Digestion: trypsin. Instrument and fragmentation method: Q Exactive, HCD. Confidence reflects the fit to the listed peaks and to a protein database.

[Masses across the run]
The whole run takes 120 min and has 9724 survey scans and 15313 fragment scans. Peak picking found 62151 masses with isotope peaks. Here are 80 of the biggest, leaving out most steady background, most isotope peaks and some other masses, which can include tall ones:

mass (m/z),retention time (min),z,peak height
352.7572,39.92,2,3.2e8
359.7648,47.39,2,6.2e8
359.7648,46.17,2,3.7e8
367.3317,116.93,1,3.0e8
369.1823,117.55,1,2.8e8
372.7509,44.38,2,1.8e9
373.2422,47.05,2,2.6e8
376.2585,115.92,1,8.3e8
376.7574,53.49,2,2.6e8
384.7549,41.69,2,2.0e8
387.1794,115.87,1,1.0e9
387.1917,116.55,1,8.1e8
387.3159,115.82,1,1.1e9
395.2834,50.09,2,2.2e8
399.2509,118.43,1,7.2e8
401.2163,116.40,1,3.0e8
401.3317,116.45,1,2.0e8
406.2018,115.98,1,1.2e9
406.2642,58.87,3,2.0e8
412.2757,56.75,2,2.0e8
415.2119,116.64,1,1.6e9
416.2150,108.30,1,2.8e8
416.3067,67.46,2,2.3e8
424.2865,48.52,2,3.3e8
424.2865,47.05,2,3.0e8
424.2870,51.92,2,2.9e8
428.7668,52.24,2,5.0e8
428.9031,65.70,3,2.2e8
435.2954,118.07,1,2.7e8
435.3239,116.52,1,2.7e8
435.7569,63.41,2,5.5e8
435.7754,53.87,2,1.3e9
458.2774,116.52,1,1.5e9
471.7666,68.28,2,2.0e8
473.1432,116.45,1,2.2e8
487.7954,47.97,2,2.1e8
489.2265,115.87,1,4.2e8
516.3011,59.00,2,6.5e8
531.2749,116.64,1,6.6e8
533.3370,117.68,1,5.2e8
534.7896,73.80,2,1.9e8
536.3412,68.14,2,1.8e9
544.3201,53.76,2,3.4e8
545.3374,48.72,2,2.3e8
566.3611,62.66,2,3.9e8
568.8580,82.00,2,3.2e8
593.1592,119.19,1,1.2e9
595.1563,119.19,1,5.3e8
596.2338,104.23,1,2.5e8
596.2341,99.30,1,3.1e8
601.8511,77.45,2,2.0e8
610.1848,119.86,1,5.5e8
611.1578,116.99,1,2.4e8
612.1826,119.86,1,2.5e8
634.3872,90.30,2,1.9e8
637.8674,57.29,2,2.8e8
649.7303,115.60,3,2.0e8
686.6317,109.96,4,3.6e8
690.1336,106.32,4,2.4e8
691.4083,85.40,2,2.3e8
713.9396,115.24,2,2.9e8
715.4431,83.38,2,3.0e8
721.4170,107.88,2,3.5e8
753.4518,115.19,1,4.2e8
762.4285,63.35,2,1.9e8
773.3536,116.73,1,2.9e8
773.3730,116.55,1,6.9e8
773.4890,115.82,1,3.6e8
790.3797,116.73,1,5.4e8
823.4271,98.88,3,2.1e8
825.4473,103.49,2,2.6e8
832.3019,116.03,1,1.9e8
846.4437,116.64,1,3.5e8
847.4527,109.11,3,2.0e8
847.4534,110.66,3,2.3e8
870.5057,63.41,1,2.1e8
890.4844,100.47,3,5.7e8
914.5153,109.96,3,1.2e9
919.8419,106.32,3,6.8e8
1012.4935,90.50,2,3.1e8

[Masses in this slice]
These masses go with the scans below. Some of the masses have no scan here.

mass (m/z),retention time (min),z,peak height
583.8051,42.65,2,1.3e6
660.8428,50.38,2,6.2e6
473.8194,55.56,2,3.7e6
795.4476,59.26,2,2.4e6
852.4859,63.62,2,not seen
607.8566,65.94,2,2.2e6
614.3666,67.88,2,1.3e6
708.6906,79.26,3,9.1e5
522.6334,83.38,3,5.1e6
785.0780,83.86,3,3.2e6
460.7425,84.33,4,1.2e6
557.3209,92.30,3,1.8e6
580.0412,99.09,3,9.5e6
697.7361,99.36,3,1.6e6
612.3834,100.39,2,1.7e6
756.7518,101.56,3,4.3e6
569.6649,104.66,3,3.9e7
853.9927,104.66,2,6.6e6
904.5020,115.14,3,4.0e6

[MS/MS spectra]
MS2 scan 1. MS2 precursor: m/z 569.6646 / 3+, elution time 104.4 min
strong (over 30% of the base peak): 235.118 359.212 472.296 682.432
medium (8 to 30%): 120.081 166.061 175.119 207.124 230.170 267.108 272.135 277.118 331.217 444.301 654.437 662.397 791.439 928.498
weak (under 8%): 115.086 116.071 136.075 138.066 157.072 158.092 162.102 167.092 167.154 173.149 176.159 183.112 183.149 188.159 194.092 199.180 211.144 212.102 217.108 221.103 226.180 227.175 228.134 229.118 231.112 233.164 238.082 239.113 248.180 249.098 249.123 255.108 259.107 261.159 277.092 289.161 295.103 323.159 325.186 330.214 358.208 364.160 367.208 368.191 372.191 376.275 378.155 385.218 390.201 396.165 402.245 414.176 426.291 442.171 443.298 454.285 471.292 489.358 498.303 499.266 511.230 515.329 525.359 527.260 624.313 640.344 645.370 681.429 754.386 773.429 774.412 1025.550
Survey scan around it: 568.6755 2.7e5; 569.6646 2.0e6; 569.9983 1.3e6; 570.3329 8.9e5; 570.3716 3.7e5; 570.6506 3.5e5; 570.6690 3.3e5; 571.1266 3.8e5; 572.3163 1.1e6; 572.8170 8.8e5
Fragment assignments: 120.081 is imm. F; 158.092 is y1-NH3; 175.119 is y1; 183.149 is internal-IP-CO; 199.180 is internal-IL-CO; 207.124 is internal-PH-CO; 211.144 is internal-IP; 227.175 is internal-IL; 228.134 is internal-LN; 230.170 is cleaved tag; 233.164 is internal-FI-CO; 235.118 is internal-PH; 239.113 is internal-HE-CO; 249.098 is internal-HE-H2O; 249.123 is internal-EF-CO; 259.107 is internal-EF-H2O; 261.159 is internal-FI; 267.108 is internal-HE; 272.135 is y2-NH3; 277.118 is internal-EF; 289.161 is y2; 331.217 is a1; 359.212 is b1; 364.160 is internal-PHE; 372.191 is internal-EFI-H2O; 385.218 is y3-NH3; 390.201 is internal-EFI; 396.165 is internal-HEF-H2O; 402.245 is y3; 414.176 is internal-HEF; 444.301 is a2; 454.285 is b2-H2O; 472.296 is b2; 498.303 is y4-NH3; 511.230 is internal-PHEF; 515.329 is y4; 527.260 is internal-HEFI; 624.313 is internal-PHEFI; 645.370 is y5-NH3; 654.437 is a4; 662.397 is y5; 682.432 is b4; 773.429 is y6-H2O; 774.412 is y6-NH3; 791.439 is y6; 928.498 is y7; 1025.550 is y8
Best hit: [TMT6plex]-EIPLPHEFILNR
Probability correct: 99%

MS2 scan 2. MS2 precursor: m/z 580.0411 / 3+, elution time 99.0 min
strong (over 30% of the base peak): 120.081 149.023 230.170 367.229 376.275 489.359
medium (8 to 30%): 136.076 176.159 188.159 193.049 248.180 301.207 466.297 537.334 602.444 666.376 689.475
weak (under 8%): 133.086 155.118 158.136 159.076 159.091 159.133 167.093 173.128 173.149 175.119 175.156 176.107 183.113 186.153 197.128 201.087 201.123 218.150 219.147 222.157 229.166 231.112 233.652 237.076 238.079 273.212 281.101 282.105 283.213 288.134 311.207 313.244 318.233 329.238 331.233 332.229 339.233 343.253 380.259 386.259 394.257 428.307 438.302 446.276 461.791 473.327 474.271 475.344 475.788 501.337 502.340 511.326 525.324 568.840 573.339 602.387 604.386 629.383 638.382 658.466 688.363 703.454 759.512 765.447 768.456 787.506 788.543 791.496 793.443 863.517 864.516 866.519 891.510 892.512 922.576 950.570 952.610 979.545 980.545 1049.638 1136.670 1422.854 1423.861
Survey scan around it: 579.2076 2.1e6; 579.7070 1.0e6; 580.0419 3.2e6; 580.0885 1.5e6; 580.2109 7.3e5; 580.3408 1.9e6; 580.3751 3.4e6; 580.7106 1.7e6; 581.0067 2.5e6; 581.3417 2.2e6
Fragment assignments: 136.076 is imm. Y; 230.170 is cleaved tag; 273.212 is a1; 301.207 is b1; 376.275 is y1; 386.259 is y5-NH3 2+; 394.257 is b3 2+; 475.788 is b4 2+; 489.359 is y2; 525.324 is b5 2+; 568.840 is b6 2+; 602.444 is y3; 658.466 is b2; 689.475 is y4; 759.512 is a3; 787.506 is b3; 788.543 is y5; 922.576 is a4; 950.570 is b4; 1049.638 is b5; 1136.670 is b6
Best hit: [TMT6plex]-AK[TMT6plex]EYVSLLK[TMT6plex]
Probability correct: 99%

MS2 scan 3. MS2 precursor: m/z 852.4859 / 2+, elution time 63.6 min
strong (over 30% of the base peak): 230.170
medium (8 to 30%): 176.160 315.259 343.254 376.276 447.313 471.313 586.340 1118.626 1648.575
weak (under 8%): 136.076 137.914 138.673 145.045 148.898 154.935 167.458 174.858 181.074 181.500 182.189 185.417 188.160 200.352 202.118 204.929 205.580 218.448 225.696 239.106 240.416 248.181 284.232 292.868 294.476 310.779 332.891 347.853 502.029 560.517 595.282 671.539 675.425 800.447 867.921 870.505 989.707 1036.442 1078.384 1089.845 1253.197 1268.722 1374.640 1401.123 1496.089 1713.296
Fragment assignments: 230.170 is cleaved tag; 315.259 is a1; 343.254 is b1; 376.276 is y1; 447.313 is y2; 471.313 is b2; 586.340 is b3; 675.425 is y4; 1118.626 is y9
Best hit: [TMT6plex]-IQN[Deamidated]GGTEVVEAK[TMT6plex]
Probability correct: 90%

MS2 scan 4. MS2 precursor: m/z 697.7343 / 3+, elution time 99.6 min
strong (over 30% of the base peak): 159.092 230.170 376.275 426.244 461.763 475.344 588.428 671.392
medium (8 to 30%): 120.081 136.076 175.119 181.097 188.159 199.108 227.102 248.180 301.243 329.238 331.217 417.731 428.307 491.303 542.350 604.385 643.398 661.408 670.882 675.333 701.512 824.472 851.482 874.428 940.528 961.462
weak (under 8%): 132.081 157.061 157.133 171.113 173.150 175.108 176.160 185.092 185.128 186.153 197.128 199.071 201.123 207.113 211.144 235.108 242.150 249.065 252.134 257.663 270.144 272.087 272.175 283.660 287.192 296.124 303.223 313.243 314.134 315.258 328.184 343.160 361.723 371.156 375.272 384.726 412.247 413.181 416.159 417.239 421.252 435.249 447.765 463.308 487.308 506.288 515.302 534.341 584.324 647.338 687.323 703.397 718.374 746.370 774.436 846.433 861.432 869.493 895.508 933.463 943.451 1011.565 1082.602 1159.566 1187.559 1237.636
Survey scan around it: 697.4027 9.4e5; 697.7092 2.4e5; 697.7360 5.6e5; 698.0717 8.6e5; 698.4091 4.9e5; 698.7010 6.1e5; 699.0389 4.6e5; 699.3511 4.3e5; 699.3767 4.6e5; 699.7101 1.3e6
Fragment assignments: 136.076 is imm. Y; 230.170 is cleaved tag; 252.134 is internal-PTA-H2O; 270.144 is internal-PTA; 301.243 is a1; 329.238 is b1; 343.160 is internal-VNE; 376.275 is y1; 428.307 is b2; 491.303 is y2; 542.350 is b3; 604.385 is y3; 643.398 is y4-H2O; 661.408 is y4; 671.392 is b4; 824.472 is y5; 851.482 is b6-H2O; 869.493 is b6; 895.508 is y6; 940.528 is b7; 1011.565 is b8; 1082.602 is b9
Best hit: [TMT6plex]-VVNEPTAAALAYGLDK[TMT6plex] with an M+1 precursor
Probability correct: 50%
Other contenders: [TMT6plex]-VVNEPTAAAIAYGLDK[TMT6plex] with an M+1 precursor 50%
I/L variants: identical fragment masses.

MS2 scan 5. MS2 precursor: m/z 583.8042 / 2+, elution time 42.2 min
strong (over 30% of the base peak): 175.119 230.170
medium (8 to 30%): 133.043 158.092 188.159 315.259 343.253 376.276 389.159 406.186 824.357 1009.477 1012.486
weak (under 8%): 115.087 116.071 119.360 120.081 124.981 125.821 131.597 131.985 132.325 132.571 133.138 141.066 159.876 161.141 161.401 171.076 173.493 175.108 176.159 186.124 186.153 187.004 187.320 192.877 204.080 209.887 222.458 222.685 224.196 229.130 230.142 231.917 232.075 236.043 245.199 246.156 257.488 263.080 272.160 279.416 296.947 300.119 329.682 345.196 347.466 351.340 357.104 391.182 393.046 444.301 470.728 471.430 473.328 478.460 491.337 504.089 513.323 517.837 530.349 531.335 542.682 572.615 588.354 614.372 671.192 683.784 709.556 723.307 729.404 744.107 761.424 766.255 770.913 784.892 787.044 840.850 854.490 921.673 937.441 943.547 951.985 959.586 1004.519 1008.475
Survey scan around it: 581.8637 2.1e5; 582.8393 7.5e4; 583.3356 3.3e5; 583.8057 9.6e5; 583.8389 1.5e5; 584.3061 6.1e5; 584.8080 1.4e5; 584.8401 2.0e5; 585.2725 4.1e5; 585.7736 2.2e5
Fragment assignments: 133.043 is imm. C(cam); 158.092 is y1-NH3; 175.119 is y1; 229.130 is y2-NH3; 230.170 is cleaved tag; 246.156 is y2; 315.259 is a1; 343.253 is b1; 389.159 is y3-NH3; 406.186 is y3; 444.301 is b2; 513.323 is b3-H2O; 531.335 is b3; 614.372 is b4-H2O; 723.307 is y6; 761.424 is b5; 824.357 is y7
Best hit: [TMT6plex]-ITSTEC[Carbamidomethyl]AR
Probability correct: 80%

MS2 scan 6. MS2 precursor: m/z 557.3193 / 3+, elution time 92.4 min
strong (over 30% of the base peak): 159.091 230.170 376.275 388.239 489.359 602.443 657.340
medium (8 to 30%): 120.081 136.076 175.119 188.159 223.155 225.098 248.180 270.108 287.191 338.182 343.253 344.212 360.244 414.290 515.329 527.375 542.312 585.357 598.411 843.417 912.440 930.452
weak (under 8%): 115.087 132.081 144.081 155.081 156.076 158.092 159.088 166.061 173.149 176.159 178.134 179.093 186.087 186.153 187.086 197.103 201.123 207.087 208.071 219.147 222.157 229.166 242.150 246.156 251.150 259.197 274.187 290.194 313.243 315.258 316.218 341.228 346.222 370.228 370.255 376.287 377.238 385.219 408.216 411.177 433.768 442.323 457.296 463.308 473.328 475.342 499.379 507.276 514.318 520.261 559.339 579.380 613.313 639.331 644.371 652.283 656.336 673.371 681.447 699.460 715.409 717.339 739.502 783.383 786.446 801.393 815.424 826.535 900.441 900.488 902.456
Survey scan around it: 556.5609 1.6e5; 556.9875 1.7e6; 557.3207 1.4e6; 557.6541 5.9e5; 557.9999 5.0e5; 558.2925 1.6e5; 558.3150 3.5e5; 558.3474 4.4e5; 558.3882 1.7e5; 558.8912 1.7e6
Fragment assignments: 155.081 is internal-PG; 159.091 is imm. W; 197.103 is internal-SH-CO; 207.087 is internal-SH-H2O; 223.155 is internal-HI-CO; 225.098 is internal-SH; 230.170 is cleaved tag; 251.150 is internal-HI; 259.197 is a1; 270.108 is internal-PGD; 287.191 is b1; 338.182 is internal-SHI; 360.244 is a2; 370.228 is b2-H2O; 370.255 is y4 2+; 376.275 is y1; 388.239 is b2; 411.177 is internal-WSH; 457.296 is a3; 489.359 is y2; 514.318 is a4; 542.312 is b4; 602.443 is y3; 639.331 is b5-H2O; 657.340 is b5; 739.502 is y4; 815.424 is a6; 826.535 is y5; 843.417 is b6; 902.456 is a7; 912.440 is b7-H2O; 930.452 is b7
Best hit: [TMT6plex]-GTPGDWSHIIK[TMT6plex] with an M+1 precursor
Probability correct: 99%

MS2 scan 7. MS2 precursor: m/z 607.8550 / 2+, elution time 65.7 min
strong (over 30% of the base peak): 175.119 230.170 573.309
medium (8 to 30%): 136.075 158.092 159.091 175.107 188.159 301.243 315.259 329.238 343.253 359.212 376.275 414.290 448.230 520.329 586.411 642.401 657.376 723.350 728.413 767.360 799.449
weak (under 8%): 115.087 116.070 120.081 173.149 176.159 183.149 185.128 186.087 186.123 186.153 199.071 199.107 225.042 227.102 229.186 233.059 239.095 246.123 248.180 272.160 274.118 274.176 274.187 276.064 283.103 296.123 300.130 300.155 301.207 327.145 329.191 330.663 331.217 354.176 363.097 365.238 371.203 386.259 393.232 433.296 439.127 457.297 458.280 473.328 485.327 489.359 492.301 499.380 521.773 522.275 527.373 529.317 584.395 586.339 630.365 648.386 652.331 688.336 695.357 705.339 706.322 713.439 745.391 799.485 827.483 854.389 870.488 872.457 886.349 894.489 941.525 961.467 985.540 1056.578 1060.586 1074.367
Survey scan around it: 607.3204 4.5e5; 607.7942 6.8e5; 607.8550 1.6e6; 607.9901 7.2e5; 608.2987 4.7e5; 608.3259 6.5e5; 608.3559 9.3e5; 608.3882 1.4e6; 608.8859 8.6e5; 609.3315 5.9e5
Fragment assignments: 158.092 is y1-NH3; 175.119 is y1; 230.170 is cleaved tag; 274.187 is y2; 300.130 is internal-ANN; 300.155 is internal-ALD; 315.259 is a1; 343.253 is b1; 371.203 is y3-NH3; 414.290 is b2; 499.380 is a3; 527.373 is b3; 573.309 is y5; 642.401 is b4; 688.336 is y6; 713.439 is b5; 799.485 is a6; 827.483 is b6; 872.457 is y8; 941.525 is b7
Best hit: [TMT6plex]-LALDANNVR
Probability correct: 95%

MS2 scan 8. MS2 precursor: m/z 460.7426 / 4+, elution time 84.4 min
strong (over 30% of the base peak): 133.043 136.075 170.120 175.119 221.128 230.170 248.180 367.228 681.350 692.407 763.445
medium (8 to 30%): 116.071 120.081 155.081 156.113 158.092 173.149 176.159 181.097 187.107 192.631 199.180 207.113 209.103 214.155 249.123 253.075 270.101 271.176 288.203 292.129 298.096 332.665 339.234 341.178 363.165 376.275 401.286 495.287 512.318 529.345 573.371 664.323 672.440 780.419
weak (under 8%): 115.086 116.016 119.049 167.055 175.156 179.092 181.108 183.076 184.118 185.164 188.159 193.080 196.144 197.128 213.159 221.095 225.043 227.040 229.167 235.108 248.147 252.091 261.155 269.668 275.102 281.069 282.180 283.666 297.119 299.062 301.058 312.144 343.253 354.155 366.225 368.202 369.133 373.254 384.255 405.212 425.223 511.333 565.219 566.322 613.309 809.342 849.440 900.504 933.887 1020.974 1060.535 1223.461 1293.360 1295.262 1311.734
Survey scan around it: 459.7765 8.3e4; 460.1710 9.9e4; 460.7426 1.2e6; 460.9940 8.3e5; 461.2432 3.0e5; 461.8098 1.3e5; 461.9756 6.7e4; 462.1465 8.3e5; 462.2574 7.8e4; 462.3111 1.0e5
Fragment assignments: 133.043 is imm. C(cam); 136.075 is imm. Y; 158.092 is y1-NH3; 175.119 is y1; 181.108 is internal-HA-CO; 184.118 is b1 2+; 192.631 is y3-NH3 2+; 207.113 is internal-AY-CO; 209.103 is internal-HA; 230.170 is cleaved tag; 235.108 is internal-AY; 248.147 is b2 2+; 270.101 is internal-C[Carbamidomethyl]H-CO; 271.176 is y2-NH3; 283.666 is b3 2+; 288.203 is y2; 292.129 is internal-YQ; 298.096 is internal-C[Carbamidomethyl]H; 332.665 is b4-NH3 2+; 339.234 is a1; 341.178 is b4 2+; 363.165 is internal-AYQ; 367.228 is b1; 369.133 is internal-C[Carbamidomethyl]HA; 384.255 is y3-NH3; 401.286 is y3; 405.212 is internal-YQI; 495.287 is b2; 511.333 is y4-H2O; 512.318 is y4-NH3; 529.345 is y4; 566.322 is b3; 664.323 is b4-NH3; 681.350 is b4; 692.407 is y5; 763.445 is y6; 780.419 is b5; 900.504 is y7; 1060.535 is y8
Best hit: [TMT6plex]-HQADVC[Carbamidomethyl]HAYQILR
Probability correct: 99%

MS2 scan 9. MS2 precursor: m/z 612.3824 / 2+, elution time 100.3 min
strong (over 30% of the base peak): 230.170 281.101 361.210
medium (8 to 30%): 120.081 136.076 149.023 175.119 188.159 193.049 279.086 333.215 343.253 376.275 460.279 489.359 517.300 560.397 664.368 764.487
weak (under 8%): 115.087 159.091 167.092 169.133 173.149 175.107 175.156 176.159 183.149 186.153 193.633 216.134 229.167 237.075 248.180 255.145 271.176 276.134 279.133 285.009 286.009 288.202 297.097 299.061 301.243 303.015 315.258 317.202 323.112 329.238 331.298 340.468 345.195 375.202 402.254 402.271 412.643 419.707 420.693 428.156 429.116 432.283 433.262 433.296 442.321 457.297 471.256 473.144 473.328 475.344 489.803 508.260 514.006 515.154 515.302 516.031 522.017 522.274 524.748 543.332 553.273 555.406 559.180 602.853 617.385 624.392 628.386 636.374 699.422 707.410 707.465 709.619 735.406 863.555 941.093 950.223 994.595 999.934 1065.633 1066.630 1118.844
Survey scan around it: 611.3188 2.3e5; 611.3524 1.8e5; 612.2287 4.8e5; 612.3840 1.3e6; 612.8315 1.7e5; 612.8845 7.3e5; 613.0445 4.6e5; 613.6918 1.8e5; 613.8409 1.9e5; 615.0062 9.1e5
Fragment assignments: 120.081 is imm. F; 230.170 is cleaved tag; 276.134 is internal-GFA; 333.215 is a1; 361.210 is b1; 375.202 is internal-VGFA; 376.275 is y1; 432.283 is y6 2+; 460.279 is b2; 489.359 is y2; 517.300 is b3; 560.397 is y3; 636.374 is a4; 664.368 is b4; 707.410 is a5; 707.465 is y4; 735.406 is b5; 764.487 is y5; 863.555 is y6
Best hit: [TMT6plex]-MVGFALK[TMT6plex]
Probability correct: 99%

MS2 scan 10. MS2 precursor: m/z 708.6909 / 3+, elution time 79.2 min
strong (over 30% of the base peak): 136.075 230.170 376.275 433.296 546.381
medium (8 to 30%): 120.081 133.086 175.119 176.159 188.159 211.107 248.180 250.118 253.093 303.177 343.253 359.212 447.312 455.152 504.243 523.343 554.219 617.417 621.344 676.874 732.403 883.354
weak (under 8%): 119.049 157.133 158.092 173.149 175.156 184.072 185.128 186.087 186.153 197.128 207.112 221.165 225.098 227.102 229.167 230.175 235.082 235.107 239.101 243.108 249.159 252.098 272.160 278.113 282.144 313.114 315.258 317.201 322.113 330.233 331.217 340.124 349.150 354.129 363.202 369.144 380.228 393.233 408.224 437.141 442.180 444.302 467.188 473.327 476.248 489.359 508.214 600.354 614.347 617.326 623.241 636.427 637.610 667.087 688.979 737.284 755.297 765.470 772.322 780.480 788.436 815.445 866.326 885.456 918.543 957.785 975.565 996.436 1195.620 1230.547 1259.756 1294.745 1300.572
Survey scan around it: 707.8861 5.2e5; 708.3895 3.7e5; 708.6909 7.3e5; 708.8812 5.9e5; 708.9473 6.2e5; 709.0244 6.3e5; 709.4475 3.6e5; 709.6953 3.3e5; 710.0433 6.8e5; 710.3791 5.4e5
Fragment assignments: 136.075 is imm. Y; 157.133 is internal-AI-CO; 158.092 is internal-AN-CO; 185.128 is internal-AI; 186.087 is internal-AN; 207.112 is internal-YA-CO; 225.098 is a2; 230.170 is cleaved tag; 235.082 is b2-H2O; 235.107 is internal-YA; 243.108 is internal-NQ; 250.118 is internal-NY-CO; 253.093 is b2; 278.113 is internal-NY; 322.113 is b3-H2O; 340.124 is b3; 349.150 is internal-YAN; 369.144 is b7-H2O 2+; 376.275 is y1; 433.296 is y2; 437.141 is b4-H2O; 442.180 is b8 2+; 455.152 is b4; 476.248 is internal-QLYA; 546.381 is y3; 554.219 is b5; 617.417 is y4; 623.241 is b6-H2O; 676.874 is y10-NH3 2+; 737.284 is b7-H2O; 755.297 is b7; 780.480 is y5; 866.326 is b8-NH3; 883.354 is b8; 996.436 is b9; 1230.547 is b11
Best hit: DHSDVSNQLYANYAIGK[TMT6plex]
Probability correct: 99%

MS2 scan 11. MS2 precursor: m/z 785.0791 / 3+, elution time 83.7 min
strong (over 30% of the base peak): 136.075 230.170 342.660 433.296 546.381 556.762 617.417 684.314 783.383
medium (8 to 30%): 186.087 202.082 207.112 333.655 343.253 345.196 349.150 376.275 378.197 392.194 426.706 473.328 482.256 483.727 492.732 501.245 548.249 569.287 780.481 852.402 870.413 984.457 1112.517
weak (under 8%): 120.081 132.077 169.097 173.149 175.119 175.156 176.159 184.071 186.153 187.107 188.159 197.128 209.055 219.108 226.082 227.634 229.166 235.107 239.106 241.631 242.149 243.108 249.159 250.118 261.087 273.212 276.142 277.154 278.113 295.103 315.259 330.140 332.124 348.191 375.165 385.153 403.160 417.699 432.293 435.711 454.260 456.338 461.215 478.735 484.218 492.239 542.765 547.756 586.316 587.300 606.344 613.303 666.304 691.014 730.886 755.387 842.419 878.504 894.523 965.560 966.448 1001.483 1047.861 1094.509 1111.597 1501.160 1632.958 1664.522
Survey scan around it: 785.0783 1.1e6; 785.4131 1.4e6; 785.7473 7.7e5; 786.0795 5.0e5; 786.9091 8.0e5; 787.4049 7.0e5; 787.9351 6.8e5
Relative to scan 10, the neutral mass is about 229.16 Da heavier. Recurring here: that scan's y1, y2, y3, y4 and y5. Moved by the same mass: that scan's b2 to 482.256, b3 to 569.287, b4 to 684.314, b5 to 783.383, b7 to 984.457.
Fragment assignments: 136.075 is imm. Y; 169.097 is internal-VS-H2O; 184.071 is internal-SN-H2O; 186.087 is internal-AN; 187.107 is internal-VS; 202.082 is internal-SN; 207.112 is internal-YA-CO; 230.170 is cleaved tag; 235.107 is internal-YA; 241.631 is b2 2+; 242.149 is internal-QL; 243.108 is internal-NQ; 249.159 is internal-LY-CO; 250.118 is internal-NY-CO; 276.142 is b3-H2O 2+; 277.154 is internal-LY; 278.113 is internal-NY; 330.140 is internal-SNQ; 333.655 is b4-H2O 2+; 342.660 is b4 2+; 345.196 is b1; 348.191 is internal-LYA; 349.150 is internal-YAN; 376.275 is y1; 392.194 is b5 2+; 426.706 is b6-H2O 2+; 433.296 is y2; 435.711 is b6 2+; 454.260 is a2; 482.256 is b2; 483.727 is b7-H2O 2+; 484.218 is b7-NH3 2+; 492.732 is b7 2+; 546.381 is y3; 547.756 is b8-H2O 2+; 548.249 is b8-NH3 2+; 556.762 is b8 2+; 569.287 is b3; 613.303 is b9 2+; 617.417 is y4; 666.304 is b4-H2O; 684.314 is b4; 755.387 is a5; 780.481 is y5; 783.383 is b5; 842.419 is a6; 852.402 is b6-H2O; 870.413 is b6; 894.523 is y6; 965.560 is y7; 966.448 is b7-H2O; 984.457 is b7; 1094.509 is b8-H2O; 1111.597 is y8-NH3; 1112.517 is b8
Best hit: [TMT6plex]-DHSDVSNQLYANYAIGK[TMT6plex]
Probability correct: 99%

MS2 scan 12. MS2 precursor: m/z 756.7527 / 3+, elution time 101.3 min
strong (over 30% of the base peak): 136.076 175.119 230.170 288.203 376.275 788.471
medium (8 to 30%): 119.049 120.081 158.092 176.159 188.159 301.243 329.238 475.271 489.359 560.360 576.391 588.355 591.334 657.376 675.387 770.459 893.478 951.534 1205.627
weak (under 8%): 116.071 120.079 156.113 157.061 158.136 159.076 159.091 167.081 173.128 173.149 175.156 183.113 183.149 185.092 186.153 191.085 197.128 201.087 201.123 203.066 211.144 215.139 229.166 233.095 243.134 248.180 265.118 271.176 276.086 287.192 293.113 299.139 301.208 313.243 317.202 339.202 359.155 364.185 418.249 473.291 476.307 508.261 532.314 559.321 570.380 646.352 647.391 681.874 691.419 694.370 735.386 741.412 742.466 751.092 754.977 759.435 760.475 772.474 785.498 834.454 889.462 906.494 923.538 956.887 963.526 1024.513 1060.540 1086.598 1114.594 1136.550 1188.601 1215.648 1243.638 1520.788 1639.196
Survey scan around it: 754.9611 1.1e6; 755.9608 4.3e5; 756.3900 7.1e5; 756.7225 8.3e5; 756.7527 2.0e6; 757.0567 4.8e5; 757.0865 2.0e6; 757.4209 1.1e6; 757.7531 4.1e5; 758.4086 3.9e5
Fragment assignments: 120.081 is imm. F; 158.092 is y1-NH3; 175.119 is y1; 230.170 is cleaved tag; 271.176 is y2-NH3; 288.203 is y2; 301.243 is a1; 329.238 is b1; 359.155 is internal-SAAE; 476.307 is b2; 532.314 is b5 2+; 559.321 is y5; 591.334 is b3; 646.352 is y6; 681.874 is b8 2+; 735.386 is internal-FDK[TMT6plex]D; 759.435 is y7; 963.526 is y9; 1060.540 is y10-NH3; 1188.601 is y11-NH3; 1205.627 is y11
Best hit: [TMT6plex]-VFDK[TMT6plex]DQNGFISAAELR
Probability correct: 99%

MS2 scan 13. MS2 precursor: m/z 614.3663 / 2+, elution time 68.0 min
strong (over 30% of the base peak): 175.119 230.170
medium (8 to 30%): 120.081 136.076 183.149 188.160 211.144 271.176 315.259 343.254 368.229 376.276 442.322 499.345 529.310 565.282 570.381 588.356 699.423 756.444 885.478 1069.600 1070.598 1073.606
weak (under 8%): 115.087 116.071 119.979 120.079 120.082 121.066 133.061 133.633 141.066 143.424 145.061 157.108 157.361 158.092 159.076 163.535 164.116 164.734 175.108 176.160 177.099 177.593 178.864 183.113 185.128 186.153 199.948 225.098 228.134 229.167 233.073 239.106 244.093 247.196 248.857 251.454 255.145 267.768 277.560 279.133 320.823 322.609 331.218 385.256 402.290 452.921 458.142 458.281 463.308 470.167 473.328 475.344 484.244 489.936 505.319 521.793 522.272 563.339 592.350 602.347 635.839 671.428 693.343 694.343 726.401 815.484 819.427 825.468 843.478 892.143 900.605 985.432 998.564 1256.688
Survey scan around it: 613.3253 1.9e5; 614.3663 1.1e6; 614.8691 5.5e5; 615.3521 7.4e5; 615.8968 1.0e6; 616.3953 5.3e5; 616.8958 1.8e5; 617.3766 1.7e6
Fragment assignments: 157.108 is y1-H2O; 158.092 is y1-NH3; 175.119 is y1; 228.134 is internal-VGA; 230.170 is cleaved tag; 271.176 is y2-NH3; 315.259 is a1; 343.254 is b1; 368.229 is y3-NH3; 385.256 is y3; 442.322 is b2; 499.345 is b3; 529.310 is y5; 570.381 is b4; 671.428 is a5; 699.423 is b5; 756.444 is b6; 815.484 is a7; 825.468 is b7-H2O; 843.478 is b7; 885.478 is y9
Best hit: [TMT6plex]-LVGAEGSPIR
Probability correct: 99%

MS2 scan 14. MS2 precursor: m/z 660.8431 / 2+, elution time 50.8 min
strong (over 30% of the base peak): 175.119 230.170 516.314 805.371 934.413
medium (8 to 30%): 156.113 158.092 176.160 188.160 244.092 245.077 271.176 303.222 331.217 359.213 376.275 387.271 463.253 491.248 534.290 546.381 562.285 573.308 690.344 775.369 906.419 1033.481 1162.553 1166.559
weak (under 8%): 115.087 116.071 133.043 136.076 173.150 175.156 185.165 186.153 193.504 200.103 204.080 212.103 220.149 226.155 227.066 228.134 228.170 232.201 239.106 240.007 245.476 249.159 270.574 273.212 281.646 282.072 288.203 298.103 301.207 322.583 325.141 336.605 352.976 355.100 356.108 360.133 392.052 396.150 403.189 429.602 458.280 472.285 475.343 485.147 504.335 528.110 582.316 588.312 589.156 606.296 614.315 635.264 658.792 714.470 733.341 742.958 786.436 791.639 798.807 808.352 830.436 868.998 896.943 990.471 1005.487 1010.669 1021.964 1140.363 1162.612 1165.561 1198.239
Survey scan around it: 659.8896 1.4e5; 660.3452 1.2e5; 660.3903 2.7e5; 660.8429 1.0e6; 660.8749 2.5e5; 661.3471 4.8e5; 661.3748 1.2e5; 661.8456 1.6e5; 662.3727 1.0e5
Fragment assignments: 133.043 is imm. C(cam); 158.092 is y1-NH3; 175.119 is y1; 200.103 is internal-AQ; 227.066 is internal-DE-H2O; 230.170 is cleaved tag; 244.092 is internal-QD; 245.077 is internal-DE; 271.176 is y2-NH3; 288.203 is y2; 303.222 is a1; 331.217 is b1; 360.133 is internal-C[Carbamidomethyl]AQ; 387.271 is y3; 463.253 is a2; 491.248 is b2; 516.314 is y4; 534.290 is a3; 562.285 is b3; 614.315 is y5-NH3; 690.344 is b4; 805.371 is b5; 830.436 is y7; 906.419 is a6; 934.413 is b6; 990.471 is y8; 1005.487 is a7; 1033.481 is b7
Best hit: [TMT6plex]-TC[Carbamidomethyl]AQDEVLR
Probability correct: 99%

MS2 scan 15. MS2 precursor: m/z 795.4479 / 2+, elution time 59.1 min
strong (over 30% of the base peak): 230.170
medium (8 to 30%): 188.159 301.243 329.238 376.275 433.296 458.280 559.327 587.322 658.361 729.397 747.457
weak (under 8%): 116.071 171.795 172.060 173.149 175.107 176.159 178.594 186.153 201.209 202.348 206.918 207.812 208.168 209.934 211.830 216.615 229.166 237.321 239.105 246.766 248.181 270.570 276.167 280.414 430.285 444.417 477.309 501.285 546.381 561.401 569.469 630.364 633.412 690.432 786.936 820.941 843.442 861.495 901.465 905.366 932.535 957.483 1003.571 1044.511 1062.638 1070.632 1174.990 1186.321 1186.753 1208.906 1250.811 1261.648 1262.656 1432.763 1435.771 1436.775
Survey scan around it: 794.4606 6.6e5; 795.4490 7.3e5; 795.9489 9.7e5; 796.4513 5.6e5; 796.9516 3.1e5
Fragment assignments: 230.170 is cleaved tag; 376.275 is y1; 430.285 is a2; 458.280 is b2; 546.381 is y3; 559.327 is a3; 587.322 is b3; 630.364 is a4; 658.361 is b4; 729.397 is b5; 786.936 is p-NH3 2+; 861.495 is y5; 932.535 is y6; 1003.571 is y7; 1044.511 is b7
Best hit: [TMT6plex]-DIEAAWEAVK[TMT6plex]
Probability correct: 98%

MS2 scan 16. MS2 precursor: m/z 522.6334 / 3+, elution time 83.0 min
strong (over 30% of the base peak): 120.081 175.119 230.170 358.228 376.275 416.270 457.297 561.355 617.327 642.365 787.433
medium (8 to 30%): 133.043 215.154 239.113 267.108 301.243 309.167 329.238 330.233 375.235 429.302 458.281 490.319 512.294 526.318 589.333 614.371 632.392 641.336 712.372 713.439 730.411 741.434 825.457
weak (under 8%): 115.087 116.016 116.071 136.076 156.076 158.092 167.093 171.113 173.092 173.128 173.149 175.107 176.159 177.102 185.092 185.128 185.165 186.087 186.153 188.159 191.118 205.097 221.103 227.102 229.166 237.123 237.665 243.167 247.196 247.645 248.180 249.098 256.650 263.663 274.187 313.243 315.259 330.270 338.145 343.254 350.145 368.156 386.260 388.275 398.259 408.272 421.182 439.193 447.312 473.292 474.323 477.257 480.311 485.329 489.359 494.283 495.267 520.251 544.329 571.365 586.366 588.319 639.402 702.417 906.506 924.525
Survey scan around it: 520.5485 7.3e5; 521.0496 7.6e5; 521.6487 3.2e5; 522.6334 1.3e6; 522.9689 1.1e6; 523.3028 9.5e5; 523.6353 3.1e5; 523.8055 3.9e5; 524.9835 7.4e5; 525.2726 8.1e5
Fragment assignments: 158.092 is y1-NH3; 175.119 is y1; 230.170 is cleaved tag; 247.645 is y4-H2O 2+; 256.650 is y4 2+; 274.187 is y2; 301.243 is a1; 329.238 is b1; 338.145 is internal-AEH; 350.145 is internal-EHT-H2O; 368.156 is internal-EHT; 375.235 is y3; 388.275 is a2; 398.259 is b2-H2O; 416.270 is b2; 439.193 is internal-AEHT; 485.329 is a3; 494.283 is y4-H2O; 495.267 is y4-NH3; 512.294 is y4; 614.371 is a4; 641.336 is y5; 642.365 is b4; 712.372 is y6; 713.439 is a5; 741.434 is b5; 825.457 is y7; 906.506 is y8-H2O; 924.525 is y8
Best hit: [TMT6plex]-VSPEVIAEHTVR
Probability correct: 99%

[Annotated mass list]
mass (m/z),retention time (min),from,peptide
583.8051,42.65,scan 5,[TMT6plex]-ITSTEC[Carbamidomethyl]AR (uncertain)
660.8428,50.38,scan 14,[TMT6plex]-TC[Carbamidomethyl]AQDEVLR
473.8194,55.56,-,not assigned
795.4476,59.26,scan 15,[TMT6plex]-DIEAAWEAVK[TMT6plex]
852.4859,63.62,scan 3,[TMT6plex]-IQN[Deamidated]GGTEVVEAK[TMT6plex]
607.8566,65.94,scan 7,[TMT6plex]-LALDANNVR
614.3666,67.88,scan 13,[TMT6plex]-LVGAEGSPIR
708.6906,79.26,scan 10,DHSDVSNQLYANYAIGK[TMT6plex]
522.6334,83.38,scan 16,[TMT6plex]-VSPEVIAEHTVR
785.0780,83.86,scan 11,[TMT6plex]-DHSDVSNQLYANYAIGK[TMT6plex]
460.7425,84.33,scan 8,[TMT6plex]-HQADVC[Carbamidomethyl]HAYQILR
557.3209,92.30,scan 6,[TMT6plex]-GTPGDWSHIIK[TMT6plex] with an M+1 precursor
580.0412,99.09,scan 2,[TMT6plex]-AK[TMT6plex]EYVSLLK[TMT6plex]
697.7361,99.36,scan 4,[TMT6plex]-VVNEPTAAALAYGLDK[TMT6plex] with an M+1 precursor (I or L uncertain)
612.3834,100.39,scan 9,[TMT6plex]-MVGFALK[TMT6plex]
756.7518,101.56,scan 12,[TMT6plex]-VFDK[TMT6plex]DQNGFISAAELR
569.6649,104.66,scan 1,[TMT6plex]-EIPLPHEFILNR
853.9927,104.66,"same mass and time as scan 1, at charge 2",[TMT6plex]-EIPLPHEFILNR
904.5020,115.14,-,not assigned